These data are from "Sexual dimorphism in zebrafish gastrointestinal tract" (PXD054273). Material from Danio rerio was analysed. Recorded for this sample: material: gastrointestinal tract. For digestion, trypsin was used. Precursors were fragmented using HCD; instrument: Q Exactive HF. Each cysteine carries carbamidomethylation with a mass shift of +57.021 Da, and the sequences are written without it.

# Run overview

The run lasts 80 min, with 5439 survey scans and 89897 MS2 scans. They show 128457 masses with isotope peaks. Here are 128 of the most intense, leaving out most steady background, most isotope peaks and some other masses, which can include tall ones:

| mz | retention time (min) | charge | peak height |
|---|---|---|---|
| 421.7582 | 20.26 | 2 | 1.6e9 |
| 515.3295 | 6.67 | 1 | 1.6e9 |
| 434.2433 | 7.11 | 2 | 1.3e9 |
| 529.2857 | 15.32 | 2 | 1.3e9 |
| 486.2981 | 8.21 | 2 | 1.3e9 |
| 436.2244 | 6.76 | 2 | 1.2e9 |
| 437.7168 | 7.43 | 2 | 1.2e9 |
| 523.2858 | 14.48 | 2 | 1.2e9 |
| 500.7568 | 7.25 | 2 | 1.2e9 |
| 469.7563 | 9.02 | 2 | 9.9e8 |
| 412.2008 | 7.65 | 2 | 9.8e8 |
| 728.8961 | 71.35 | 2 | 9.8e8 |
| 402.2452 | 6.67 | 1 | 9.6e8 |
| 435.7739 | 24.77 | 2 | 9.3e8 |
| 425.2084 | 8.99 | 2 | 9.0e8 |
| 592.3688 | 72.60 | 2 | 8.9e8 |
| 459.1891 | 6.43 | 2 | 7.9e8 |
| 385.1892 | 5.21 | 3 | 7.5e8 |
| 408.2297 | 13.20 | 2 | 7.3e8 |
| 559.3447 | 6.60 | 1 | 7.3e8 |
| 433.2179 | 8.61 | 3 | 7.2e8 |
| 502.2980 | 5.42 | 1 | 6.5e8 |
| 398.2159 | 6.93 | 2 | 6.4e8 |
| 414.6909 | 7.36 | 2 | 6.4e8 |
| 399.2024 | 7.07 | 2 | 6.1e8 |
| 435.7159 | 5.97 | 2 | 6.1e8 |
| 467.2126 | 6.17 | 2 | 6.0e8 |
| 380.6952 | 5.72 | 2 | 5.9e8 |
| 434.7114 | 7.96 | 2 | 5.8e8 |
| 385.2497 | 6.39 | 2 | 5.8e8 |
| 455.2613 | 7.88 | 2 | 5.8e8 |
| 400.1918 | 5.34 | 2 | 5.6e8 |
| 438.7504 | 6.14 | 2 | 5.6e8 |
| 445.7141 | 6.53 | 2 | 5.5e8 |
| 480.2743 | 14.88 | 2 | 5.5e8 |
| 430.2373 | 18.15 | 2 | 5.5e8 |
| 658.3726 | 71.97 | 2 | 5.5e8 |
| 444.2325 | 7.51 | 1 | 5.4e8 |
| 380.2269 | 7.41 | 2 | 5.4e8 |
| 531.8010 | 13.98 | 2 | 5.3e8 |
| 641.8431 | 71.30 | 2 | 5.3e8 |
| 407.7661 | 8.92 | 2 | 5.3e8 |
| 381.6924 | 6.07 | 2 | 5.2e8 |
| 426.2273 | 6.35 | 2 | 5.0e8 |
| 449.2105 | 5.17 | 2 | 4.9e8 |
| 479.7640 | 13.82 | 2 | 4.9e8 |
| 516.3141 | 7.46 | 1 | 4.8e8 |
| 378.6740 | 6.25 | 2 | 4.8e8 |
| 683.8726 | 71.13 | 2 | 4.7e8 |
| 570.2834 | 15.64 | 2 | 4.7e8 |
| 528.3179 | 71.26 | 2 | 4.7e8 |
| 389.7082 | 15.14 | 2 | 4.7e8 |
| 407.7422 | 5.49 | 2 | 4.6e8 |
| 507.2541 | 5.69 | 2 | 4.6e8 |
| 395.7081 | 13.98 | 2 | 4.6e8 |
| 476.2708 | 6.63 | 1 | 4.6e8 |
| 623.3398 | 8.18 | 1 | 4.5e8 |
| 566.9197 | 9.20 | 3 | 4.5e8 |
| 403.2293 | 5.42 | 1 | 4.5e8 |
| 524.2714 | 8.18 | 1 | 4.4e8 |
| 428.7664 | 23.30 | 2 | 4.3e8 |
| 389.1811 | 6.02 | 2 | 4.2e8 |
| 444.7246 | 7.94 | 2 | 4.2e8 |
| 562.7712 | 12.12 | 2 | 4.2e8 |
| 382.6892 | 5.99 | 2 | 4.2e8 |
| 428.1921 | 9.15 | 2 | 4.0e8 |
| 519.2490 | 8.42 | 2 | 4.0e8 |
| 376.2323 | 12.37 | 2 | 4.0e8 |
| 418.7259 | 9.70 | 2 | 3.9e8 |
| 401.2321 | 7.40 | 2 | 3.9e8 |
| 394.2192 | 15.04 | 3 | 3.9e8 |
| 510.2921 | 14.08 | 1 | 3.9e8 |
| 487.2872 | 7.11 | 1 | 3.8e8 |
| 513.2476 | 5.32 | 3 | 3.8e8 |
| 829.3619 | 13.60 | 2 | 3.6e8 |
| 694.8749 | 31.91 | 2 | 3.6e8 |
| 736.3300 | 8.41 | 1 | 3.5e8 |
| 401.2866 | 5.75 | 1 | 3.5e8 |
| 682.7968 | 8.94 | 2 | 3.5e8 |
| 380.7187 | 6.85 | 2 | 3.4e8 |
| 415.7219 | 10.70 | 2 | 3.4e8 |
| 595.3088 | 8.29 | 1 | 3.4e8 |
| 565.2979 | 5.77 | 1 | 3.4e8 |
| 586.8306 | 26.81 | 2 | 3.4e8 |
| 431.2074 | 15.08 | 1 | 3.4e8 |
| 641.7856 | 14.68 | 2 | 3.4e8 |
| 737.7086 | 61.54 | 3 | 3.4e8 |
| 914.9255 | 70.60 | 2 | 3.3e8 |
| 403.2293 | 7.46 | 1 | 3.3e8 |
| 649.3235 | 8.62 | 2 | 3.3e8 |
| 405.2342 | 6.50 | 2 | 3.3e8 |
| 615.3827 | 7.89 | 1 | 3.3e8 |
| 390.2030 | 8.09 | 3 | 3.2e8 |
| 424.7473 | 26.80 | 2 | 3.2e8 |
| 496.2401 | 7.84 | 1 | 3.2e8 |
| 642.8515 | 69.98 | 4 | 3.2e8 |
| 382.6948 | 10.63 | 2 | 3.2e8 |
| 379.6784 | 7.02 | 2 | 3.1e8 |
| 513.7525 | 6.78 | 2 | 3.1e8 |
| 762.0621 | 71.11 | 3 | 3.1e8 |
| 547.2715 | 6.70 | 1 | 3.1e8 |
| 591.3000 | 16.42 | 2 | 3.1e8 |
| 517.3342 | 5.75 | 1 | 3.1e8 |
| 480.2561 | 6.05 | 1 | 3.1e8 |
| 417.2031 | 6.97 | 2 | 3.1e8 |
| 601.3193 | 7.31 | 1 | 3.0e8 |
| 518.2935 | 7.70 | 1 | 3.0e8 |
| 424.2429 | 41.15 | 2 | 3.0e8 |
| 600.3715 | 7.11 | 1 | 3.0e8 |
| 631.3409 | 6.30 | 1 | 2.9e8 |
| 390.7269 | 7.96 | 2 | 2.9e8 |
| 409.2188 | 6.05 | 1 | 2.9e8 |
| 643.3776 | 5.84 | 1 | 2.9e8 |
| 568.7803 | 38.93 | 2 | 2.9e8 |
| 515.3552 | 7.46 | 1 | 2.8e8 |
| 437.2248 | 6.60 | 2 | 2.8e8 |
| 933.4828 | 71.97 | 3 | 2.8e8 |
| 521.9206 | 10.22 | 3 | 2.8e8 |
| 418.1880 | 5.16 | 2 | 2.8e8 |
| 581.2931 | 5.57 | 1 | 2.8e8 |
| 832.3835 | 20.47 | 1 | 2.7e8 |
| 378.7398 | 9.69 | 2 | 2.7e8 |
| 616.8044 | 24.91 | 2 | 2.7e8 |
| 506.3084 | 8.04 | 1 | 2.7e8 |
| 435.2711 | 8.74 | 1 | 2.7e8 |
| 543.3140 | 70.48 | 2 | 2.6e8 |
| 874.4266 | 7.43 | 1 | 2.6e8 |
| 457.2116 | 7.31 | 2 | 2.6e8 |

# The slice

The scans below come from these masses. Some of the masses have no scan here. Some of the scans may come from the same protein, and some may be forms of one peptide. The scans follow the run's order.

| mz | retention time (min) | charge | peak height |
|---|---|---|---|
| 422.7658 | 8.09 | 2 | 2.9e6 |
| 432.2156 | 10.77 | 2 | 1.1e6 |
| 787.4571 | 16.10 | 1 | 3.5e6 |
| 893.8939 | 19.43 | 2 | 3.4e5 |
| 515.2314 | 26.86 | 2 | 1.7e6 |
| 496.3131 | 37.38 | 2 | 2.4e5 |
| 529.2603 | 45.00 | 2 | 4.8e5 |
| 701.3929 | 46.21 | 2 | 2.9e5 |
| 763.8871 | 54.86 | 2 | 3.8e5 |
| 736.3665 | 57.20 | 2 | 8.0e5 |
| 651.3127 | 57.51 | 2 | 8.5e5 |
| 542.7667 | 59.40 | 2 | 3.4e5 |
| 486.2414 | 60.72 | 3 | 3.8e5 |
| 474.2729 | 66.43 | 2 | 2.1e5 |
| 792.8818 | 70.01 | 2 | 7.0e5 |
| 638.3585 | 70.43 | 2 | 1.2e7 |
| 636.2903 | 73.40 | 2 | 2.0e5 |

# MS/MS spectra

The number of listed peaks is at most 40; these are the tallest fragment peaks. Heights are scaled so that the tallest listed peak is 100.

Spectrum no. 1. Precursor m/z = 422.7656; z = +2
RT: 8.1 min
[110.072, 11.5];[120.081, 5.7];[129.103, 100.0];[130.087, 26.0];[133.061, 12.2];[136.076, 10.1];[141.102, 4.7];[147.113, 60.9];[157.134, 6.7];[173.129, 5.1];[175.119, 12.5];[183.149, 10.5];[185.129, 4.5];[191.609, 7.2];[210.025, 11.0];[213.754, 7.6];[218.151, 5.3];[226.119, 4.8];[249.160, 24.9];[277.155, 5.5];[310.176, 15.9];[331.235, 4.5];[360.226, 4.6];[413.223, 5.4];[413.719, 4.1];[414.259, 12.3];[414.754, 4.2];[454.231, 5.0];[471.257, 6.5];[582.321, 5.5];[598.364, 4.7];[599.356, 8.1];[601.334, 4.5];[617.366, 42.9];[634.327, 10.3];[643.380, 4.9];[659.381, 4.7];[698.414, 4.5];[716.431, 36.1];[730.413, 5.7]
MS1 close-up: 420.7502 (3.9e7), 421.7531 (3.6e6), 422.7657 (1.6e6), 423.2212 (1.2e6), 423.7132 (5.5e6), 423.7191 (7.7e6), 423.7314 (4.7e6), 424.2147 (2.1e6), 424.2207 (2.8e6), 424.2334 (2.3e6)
Peptide matches:
1. KVGSLNVK - high
Assigned peaks: 147.113 [y1+ +K], 360.226 [y3+ +NV], 617.366 [y6+ +GSL], 716.431 [y7+ +V], 599.356 [b6+], 698.414 [b7+ +V], 129.103 [y1-H2O+], 130.087 [y1-NH3+], 582.321 [b6-NH3+], 414.259 [prec-NH3++]

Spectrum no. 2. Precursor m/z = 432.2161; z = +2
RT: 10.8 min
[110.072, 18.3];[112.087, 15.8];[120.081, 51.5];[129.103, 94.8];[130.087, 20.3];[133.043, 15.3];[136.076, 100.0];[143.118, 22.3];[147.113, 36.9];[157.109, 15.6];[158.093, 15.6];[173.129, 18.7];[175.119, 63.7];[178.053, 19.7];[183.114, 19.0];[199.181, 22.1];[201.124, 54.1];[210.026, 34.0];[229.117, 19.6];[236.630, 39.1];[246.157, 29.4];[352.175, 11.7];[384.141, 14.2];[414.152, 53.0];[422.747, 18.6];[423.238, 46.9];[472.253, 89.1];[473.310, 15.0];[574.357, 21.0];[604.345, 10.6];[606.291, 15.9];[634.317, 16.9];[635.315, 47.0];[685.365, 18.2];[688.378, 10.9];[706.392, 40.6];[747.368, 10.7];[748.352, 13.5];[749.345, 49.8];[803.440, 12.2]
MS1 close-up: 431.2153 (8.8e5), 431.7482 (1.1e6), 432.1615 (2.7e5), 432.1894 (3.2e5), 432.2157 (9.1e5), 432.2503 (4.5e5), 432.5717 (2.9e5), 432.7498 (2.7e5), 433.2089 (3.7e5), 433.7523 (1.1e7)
Peptide matches:
1. EVYPEAR - low
Assigned peaks: 175.119 [y1+ +R], 246.157 [y2+ +A], 472.253 [y4+ +PE], 236.630 [y4++], 635.315 [y5+ +Y], 229.117 [b2+ +EV], 157.109 [y1-H2O+], 158.093 [y1-NH3+], 201.124 [a2+], 112.087 [R-NH3 immonium], 136.076 [Y immonium]

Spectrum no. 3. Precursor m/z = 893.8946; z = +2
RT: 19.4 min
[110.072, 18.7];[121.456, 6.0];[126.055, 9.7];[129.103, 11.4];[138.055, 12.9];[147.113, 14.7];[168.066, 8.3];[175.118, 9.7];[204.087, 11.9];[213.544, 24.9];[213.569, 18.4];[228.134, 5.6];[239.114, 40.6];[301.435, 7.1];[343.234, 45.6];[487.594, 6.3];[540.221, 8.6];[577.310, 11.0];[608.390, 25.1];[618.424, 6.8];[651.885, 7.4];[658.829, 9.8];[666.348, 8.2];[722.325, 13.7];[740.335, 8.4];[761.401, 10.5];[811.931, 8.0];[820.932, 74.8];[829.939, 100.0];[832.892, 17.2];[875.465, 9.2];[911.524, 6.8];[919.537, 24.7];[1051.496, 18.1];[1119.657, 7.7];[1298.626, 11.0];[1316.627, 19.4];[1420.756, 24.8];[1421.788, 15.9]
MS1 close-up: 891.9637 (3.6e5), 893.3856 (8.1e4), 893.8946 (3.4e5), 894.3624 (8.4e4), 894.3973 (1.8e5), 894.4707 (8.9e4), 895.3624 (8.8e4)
Peptide matches: not identified

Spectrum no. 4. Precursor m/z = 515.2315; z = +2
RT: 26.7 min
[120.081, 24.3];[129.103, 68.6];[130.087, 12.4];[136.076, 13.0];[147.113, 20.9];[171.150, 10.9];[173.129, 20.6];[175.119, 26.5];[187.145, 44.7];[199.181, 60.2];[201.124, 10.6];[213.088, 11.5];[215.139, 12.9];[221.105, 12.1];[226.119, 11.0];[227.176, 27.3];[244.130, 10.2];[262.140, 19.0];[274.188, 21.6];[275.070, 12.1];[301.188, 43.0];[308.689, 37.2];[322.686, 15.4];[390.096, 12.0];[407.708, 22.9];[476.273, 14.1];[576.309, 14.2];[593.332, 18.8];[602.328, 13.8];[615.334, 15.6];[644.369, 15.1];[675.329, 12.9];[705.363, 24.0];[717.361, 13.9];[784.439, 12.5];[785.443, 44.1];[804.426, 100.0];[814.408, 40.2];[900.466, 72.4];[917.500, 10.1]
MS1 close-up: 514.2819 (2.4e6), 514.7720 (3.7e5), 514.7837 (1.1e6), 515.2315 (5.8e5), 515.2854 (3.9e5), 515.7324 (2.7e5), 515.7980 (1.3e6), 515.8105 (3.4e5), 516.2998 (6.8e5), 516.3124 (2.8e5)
Peptide matches: none found

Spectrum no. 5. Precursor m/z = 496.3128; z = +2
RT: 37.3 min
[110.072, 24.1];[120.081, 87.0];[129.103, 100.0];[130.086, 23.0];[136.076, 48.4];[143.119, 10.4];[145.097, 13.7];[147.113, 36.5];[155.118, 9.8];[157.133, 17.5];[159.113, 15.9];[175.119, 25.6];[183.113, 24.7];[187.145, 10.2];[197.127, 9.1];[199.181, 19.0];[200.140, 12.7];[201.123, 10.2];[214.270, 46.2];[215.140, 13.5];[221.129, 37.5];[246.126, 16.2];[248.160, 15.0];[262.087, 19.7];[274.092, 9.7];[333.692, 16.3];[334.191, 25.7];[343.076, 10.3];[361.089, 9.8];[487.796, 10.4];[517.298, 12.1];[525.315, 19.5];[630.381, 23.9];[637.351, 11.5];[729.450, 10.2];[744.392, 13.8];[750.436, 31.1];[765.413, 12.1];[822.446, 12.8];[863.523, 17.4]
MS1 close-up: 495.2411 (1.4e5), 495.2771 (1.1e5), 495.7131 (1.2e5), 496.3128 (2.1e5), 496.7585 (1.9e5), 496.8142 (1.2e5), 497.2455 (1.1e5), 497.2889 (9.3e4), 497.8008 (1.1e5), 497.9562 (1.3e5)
Peptide matches:
1. KLIEIFTK - high
Assigned peaks: 147.113 [y1+ +K], 248.160 [y2+ +T], 637.351 [y5+ +EIF], 750.436 [y6+ +I], 863.523 [y7+ +L], 129.103 [y1-H2O+], 130.086 [y1-NH3+], 487.796 [prec-NH3++], 120.081 [F immonium]

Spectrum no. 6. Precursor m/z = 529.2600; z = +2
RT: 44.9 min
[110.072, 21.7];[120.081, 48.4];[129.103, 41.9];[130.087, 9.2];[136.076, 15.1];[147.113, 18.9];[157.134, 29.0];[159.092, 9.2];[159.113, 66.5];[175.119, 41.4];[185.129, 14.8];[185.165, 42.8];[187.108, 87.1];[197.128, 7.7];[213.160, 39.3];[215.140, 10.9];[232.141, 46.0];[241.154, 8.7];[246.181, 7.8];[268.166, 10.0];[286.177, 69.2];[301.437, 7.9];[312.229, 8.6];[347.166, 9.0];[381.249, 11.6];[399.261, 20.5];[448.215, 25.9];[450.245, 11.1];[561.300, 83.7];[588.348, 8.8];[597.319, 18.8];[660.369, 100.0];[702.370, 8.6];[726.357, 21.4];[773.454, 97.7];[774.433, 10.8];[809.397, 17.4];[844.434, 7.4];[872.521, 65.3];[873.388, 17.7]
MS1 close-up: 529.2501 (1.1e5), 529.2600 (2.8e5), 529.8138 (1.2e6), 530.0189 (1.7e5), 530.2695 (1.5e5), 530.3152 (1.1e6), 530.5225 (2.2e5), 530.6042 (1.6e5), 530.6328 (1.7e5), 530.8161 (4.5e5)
Peptide matches:
1. ALM(ox)EFFQR - high
Assigned peaks: 175.119 [y1+ +R], 450.245 [y3+ +FQ], 597.319 [y4+ +F], 726.357 [y5+ +E], 873.388 [y6+ +M(ox)], 185.129 [b2+ +AL], 809.397 [y6-CH4SO+], 268.166 [b3-CH4SO+], 157.134 [a2+], 120.081 [F immonium]
Probably co-isolated: SVVLVLTDGR, 2+, precursor 529.81. Ions: 187.108 [b2+], 232.141 [y2+], 286.177 [b3+], 347.166 [y3+], 399.261 [b4+], 448.215 [y4+], 561.300 [y5+], 660.369 [y6+], 773.454 [y7+], 872.521 [y8+]

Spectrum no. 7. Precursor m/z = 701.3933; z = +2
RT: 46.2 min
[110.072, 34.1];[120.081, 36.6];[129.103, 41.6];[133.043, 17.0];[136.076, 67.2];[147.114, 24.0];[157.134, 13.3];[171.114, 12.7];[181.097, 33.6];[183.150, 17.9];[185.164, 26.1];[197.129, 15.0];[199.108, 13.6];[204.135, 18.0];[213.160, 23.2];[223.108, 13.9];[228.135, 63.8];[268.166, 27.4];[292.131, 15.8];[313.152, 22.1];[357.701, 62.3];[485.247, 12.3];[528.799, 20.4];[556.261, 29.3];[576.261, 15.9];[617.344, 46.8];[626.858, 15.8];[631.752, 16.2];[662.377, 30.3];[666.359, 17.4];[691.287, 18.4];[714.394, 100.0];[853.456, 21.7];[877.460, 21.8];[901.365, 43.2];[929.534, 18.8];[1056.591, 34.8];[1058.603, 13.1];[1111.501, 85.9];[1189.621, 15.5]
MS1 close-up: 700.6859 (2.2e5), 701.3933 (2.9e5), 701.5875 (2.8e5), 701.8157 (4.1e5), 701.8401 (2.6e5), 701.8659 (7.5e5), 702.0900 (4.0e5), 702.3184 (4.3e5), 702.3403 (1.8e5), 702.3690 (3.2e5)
Peptide matches:
1. IVMEAIQQATVAK - fairly high
Assigned peaks: 147.114 [y1+ +K], 929.534 [y9+], 1058.603 [y10+ +E], 1189.621 [y11+ +M], 213.160 [b2+ +IV], 129.103 [y1-H2O+], 185.164 [a2+]

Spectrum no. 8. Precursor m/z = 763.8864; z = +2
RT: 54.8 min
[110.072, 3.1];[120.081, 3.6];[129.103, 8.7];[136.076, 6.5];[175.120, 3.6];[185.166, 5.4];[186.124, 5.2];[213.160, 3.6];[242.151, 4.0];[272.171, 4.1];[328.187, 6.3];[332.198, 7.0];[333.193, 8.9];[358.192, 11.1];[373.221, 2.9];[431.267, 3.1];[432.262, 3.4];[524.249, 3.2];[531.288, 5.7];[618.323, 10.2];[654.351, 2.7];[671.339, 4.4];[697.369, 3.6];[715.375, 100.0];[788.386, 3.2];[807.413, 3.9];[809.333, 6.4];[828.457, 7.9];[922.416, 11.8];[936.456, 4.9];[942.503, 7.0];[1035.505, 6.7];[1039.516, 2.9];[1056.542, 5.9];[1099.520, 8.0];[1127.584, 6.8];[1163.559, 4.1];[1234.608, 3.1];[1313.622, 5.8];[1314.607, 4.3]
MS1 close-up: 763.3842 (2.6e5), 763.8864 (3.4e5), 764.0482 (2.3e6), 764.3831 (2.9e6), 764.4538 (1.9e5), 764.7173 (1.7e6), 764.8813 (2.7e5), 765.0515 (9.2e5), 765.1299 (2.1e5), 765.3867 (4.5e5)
Peptide matches:
1. IVDVYENLYQNR via the M+1 peak - fairly high
Assigned peaks: 175.120 [y1+ +R], 807.413 [y6+], 936.456 [y7+ +E], 1099.520 [y8+ +Y], 1313.622 [y10+ +DV], 213.160 [b2+ +IV], 328.187 [b3+ +D], 185.166 [a2+], 136.076 [Y immonium]

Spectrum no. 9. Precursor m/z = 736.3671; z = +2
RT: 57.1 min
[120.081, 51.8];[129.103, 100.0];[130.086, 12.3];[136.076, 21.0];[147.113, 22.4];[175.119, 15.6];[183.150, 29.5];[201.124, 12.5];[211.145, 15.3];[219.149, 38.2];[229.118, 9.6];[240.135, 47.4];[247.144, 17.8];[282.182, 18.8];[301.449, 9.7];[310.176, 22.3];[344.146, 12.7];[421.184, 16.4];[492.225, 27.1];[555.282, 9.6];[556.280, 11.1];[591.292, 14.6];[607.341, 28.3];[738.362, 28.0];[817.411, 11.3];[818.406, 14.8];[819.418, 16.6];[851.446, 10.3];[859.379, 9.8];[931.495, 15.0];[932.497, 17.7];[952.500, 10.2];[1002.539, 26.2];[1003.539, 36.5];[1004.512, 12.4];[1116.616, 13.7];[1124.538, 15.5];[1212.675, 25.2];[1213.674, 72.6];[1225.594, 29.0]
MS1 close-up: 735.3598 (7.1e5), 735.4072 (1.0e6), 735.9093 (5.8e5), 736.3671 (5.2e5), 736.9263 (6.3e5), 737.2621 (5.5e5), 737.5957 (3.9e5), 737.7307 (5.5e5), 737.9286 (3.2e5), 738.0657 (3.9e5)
Peptide matches:
1. VFTGDTLFVAGCGK - high
Assigned peaks: 147.113 [y1+ +K], 421.184 [y4+ +GCG], 492.225 [y5+ +A], 591.292 [y6+ +V], 738.362 [y7+ +F], 851.446 [y8+ +L], 952.500 [y9+ +T], 1124.538 [y11+ +GD], 1225.594 [y12+ +T], 247.144 [b2+ +VF], 129.103 [y1-H2O+], 130.086 [y1-NH3+], 219.149 [a2+], 120.081 [F immonium]

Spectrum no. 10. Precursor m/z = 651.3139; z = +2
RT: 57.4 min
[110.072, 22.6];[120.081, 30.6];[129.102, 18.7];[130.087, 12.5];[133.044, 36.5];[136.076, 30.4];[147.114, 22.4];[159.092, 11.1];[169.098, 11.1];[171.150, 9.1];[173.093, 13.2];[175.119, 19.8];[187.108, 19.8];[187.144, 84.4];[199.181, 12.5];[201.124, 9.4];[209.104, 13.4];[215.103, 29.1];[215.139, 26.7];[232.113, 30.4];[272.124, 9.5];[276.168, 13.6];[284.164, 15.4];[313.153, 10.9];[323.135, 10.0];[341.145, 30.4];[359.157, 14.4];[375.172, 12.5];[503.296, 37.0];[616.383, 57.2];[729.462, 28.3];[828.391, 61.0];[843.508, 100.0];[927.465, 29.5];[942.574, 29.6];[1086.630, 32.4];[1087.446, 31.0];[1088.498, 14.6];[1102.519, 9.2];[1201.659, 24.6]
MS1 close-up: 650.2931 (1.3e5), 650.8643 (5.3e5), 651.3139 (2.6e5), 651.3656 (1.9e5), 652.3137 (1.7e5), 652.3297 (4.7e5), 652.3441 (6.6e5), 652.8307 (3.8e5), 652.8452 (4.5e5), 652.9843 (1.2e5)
Peptide matches:
1. TLCVGSENFFK - fairly high
Assigned peaks: 147.114 [y1+ +K], 828.391 [y7+], 927.465 [y8+ +V], 215.139 [b2+ +TL], 375.172 [b3+ +C], 129.102 [y1-H2O+], 130.087 [y1-NH3+], 187.144 [a2+], 120.081 [F immonium], 133.044 [C(cam) immonium]

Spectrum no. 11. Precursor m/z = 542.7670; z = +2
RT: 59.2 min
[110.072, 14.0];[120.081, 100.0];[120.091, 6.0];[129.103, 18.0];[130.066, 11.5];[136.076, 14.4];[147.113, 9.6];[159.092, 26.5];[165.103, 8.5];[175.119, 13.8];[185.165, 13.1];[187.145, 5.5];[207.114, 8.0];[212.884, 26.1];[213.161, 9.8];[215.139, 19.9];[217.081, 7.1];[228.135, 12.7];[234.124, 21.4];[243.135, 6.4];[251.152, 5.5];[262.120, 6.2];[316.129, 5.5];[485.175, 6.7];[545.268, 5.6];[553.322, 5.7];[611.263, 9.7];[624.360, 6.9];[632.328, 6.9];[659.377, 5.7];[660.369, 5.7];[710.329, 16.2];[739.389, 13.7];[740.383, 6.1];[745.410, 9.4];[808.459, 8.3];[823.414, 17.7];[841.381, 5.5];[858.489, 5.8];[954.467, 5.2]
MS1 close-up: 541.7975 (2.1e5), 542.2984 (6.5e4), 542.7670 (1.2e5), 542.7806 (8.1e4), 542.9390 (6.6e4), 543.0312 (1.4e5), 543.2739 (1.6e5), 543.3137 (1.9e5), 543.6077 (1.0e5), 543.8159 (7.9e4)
Peptide matches:
1. NFLVECFR - medium
Assigned peaks: 175.119 [y1+ +R], 611.263 [y4+ +ECF], 710.329 [y5+ +V], 823.414 [y6+ +L], 262.120 [b2+ +NF], 234.124 [a2+], 120.081 [F immonium]

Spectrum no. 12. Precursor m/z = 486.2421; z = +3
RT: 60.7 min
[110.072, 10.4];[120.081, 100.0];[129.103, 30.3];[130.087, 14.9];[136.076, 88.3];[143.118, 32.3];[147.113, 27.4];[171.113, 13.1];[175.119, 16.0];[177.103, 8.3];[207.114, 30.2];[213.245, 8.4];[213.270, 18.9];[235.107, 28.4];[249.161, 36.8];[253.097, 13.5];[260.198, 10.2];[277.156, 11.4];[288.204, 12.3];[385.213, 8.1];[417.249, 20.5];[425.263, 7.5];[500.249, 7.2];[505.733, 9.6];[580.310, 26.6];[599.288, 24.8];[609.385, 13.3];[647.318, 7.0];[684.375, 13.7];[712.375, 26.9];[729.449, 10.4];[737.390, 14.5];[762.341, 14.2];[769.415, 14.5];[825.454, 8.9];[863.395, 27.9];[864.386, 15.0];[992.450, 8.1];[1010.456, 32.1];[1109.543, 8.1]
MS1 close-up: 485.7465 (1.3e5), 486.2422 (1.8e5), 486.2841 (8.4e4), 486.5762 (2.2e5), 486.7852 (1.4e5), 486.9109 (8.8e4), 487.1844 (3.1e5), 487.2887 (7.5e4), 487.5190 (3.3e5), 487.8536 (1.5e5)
Peptide matches:
1. IYAVFTDFTHDK - high
Assigned peaks: 147.113 [y1+ +K], 500.249 [y4+ +THD], 647.318 [y5+ +F], 762.341 [y6+ +D], 863.395 [y7+ +T], 1010.456 [y8+ +F], 505.733 [y8++], 1109.543 [y9+ +V], 277.156 [b2+ +IY], 129.103 [y1-H2O+], 130.087 [y1-NH3+], 992.450 [y8-H2O+], 249.161 [a2+], 143.118 [AV-CO internal], 171.113 [AV internal], 207.114 [YA-CO internal], 235.107 [YA internal], 110.072 [H immonium], 120.081 [F immonium], 136.076 [Y immonium]

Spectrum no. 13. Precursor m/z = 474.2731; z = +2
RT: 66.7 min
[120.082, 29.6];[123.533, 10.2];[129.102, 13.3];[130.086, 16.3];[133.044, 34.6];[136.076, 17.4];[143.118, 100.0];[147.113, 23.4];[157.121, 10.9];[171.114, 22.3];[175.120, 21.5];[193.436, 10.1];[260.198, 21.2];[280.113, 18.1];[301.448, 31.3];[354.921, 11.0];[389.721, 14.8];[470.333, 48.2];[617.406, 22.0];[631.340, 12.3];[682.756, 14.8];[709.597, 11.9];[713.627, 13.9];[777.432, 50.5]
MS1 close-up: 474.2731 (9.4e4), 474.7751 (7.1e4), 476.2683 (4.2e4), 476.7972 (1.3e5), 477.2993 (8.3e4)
Peptide matches:
1. GLCFPLIK - fairly high
Assigned peaks: 147.113 [y1+ +K], 260.198 [y2+ +I], 470.333 [y4+ +PL], 617.406 [y5+ +F], 777.432 [y6+ +C], 171.114 [b2+ +GL], 129.102 [y1-H2O+], 130.086 [y1-NH3+], 143.118 [a2+], 120.082 [F immonium], 133.044 [C(cam) immonium]

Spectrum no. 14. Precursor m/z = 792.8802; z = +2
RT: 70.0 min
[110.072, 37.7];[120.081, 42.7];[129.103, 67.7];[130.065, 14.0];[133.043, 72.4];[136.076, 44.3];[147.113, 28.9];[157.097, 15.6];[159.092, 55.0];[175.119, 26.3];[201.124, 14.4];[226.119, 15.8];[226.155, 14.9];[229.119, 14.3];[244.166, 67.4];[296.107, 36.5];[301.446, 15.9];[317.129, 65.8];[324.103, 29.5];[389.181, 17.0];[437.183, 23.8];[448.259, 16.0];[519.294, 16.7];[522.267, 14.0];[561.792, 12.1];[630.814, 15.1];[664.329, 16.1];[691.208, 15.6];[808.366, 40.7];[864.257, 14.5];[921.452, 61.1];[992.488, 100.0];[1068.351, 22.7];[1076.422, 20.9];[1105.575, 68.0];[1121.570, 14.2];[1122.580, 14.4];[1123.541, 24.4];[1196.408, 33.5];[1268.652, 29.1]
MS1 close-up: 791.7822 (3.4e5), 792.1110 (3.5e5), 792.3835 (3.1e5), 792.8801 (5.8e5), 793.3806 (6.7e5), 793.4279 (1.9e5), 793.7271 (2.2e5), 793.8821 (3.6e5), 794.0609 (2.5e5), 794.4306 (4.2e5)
Peptide matches:
1. GVCYLALCEAGFPK - high
Assigned peaks: 147.113 [y1+ +K], 244.166 [y2+ +P], 448.259 [y4+ +GF], 519.294 [y5+ +A], 808.366 [y7+ +CE], 921.452 [y8+ +L], 992.488 [y9+ +A], 1105.575 [y10+ +L], 157.097 [b2+ +GV], 317.129 [b3+ +C], 226.155 [y2-H2O+], 129.103 [a2+], 296.107 [CY-CO internal], 324.103 [CY internal], 437.183 [CYL internal], 120.081 [F immonium], 133.043 [C(cam) immonium], 136.076 [Y immonium]

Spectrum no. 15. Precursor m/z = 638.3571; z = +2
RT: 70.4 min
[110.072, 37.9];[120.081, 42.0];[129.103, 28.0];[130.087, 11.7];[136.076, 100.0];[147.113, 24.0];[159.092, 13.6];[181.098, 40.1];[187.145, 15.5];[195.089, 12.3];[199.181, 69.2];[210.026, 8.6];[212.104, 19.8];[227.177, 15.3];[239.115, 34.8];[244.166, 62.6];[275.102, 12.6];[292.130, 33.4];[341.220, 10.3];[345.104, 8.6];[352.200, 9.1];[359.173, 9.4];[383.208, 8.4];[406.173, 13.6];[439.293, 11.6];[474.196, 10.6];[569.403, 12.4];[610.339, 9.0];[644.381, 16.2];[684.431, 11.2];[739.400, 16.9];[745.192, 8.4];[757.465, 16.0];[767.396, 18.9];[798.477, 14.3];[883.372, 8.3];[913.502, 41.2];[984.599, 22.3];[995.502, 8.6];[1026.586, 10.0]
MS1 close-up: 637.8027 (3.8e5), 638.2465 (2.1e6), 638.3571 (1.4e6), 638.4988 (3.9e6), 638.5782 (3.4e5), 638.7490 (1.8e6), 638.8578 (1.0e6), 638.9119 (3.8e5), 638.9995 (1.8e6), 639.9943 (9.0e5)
Peptide matches:
1. YQNLLWTIPK - high
Assigned peaks: 147.113 [y1+ +K], 244.166 [y2+ +P], 644.381 [y5+ +WTI], 757.465 [y6+ +L], 984.599 [y8+ +NL], 292.130 [b2+ +YQ], 406.173 [b3+ +N], 129.103 [y1-H2O+], 130.087 [y1-NH3+], 275.102 [b2-NH3+], 341.220 [NLL internal], 136.076 [Y immonium], 159.092 [W immonium]

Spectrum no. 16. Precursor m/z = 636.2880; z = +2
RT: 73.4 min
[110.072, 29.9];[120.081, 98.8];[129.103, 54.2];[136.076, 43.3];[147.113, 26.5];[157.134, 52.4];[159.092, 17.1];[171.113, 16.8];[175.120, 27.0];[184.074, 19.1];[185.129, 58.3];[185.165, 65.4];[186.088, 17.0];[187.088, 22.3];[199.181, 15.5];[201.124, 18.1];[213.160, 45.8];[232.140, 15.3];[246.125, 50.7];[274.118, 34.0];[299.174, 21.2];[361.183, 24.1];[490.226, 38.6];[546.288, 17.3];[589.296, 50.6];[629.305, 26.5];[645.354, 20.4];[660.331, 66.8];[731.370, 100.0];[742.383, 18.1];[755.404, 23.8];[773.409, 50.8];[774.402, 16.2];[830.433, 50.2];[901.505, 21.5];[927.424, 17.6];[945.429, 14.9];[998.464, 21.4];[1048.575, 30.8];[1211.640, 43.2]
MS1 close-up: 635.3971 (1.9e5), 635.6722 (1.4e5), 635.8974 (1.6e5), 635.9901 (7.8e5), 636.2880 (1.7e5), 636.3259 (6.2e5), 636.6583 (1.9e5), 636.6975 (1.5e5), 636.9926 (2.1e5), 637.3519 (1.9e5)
Peptide matches:
1. MAAAVCQYAMR - low
Assigned peaks: 175.120 [y1+ +R], 927.424 [y7+], 998.464 [y8+ +A], 274.118 [b3+ +MAA], 246.125 [a3+], 136.076 [Y immonium]

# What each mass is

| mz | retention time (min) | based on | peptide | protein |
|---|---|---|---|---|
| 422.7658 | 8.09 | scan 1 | KVGSLNVK | hagh |
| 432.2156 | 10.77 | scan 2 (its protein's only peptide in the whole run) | EVYPEAR (uncertain) | sap18, if the peptide is right (rests on one peptide) |
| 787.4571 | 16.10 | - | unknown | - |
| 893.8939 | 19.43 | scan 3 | unknown | - |
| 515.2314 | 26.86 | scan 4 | unknown | - |
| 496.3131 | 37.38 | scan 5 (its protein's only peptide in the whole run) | KLIEIFTK | sdf4 (rests on one peptide) |
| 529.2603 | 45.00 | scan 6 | ALM(ox)EFFQR | arhgap18 |
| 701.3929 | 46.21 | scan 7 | IVMEAIQQATVAK | pnpt1 |
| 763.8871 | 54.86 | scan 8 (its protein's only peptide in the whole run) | IVDVYENLYQNR via the M+1 peak | mapkapk2a (rests on one peptide) |
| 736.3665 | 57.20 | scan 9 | VFTGDTLFVAGCGK | hagh |
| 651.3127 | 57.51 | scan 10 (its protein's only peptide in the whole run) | TLCVGSENFFK | gpm6aa (rests on one peptide) |
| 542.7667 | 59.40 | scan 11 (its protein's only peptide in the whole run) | NFLVECFR (uncertain) | gna13b, if the peptide is right (rests on one peptide) |
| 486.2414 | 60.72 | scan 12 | IYAVFTDFTHDK | pnpt1 |
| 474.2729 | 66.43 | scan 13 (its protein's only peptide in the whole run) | GLCFPLIK | slc35b2 (rests on one peptide) |
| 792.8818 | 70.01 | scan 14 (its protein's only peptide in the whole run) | GVCYLALCEAGFPK | sec22ba (rests on one peptide) |
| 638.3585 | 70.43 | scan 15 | YQNLLWTIPK | arhgap18 |
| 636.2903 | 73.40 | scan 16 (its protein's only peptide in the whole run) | MAAAVCQYAMR (only a guess) | heatr4, if the peptide is right (rests on one peptide) |

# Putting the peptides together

- Scans 1 and 9: 2 peptides of Hydroxyacylglutathione hydrolase, mitochondrial (hagh, Q6P963). These scans cover residues 139-146 and 173-186 of its 303 residues.
- Scans 6 and 15: 2 peptides of Rho GTPase-activating protein 18 isoform X1 (arhgap18, A0AC58I7B0). These scans cover residues 496-503 and 558-567 of its 701 residues.
- Scans 7 and 12: 2 peptides of polyribonucleotide nucleotidyltransferase (pnpt1, G5CTT5). These scans cover residues 289-300 and 565-577 of its 776 residues.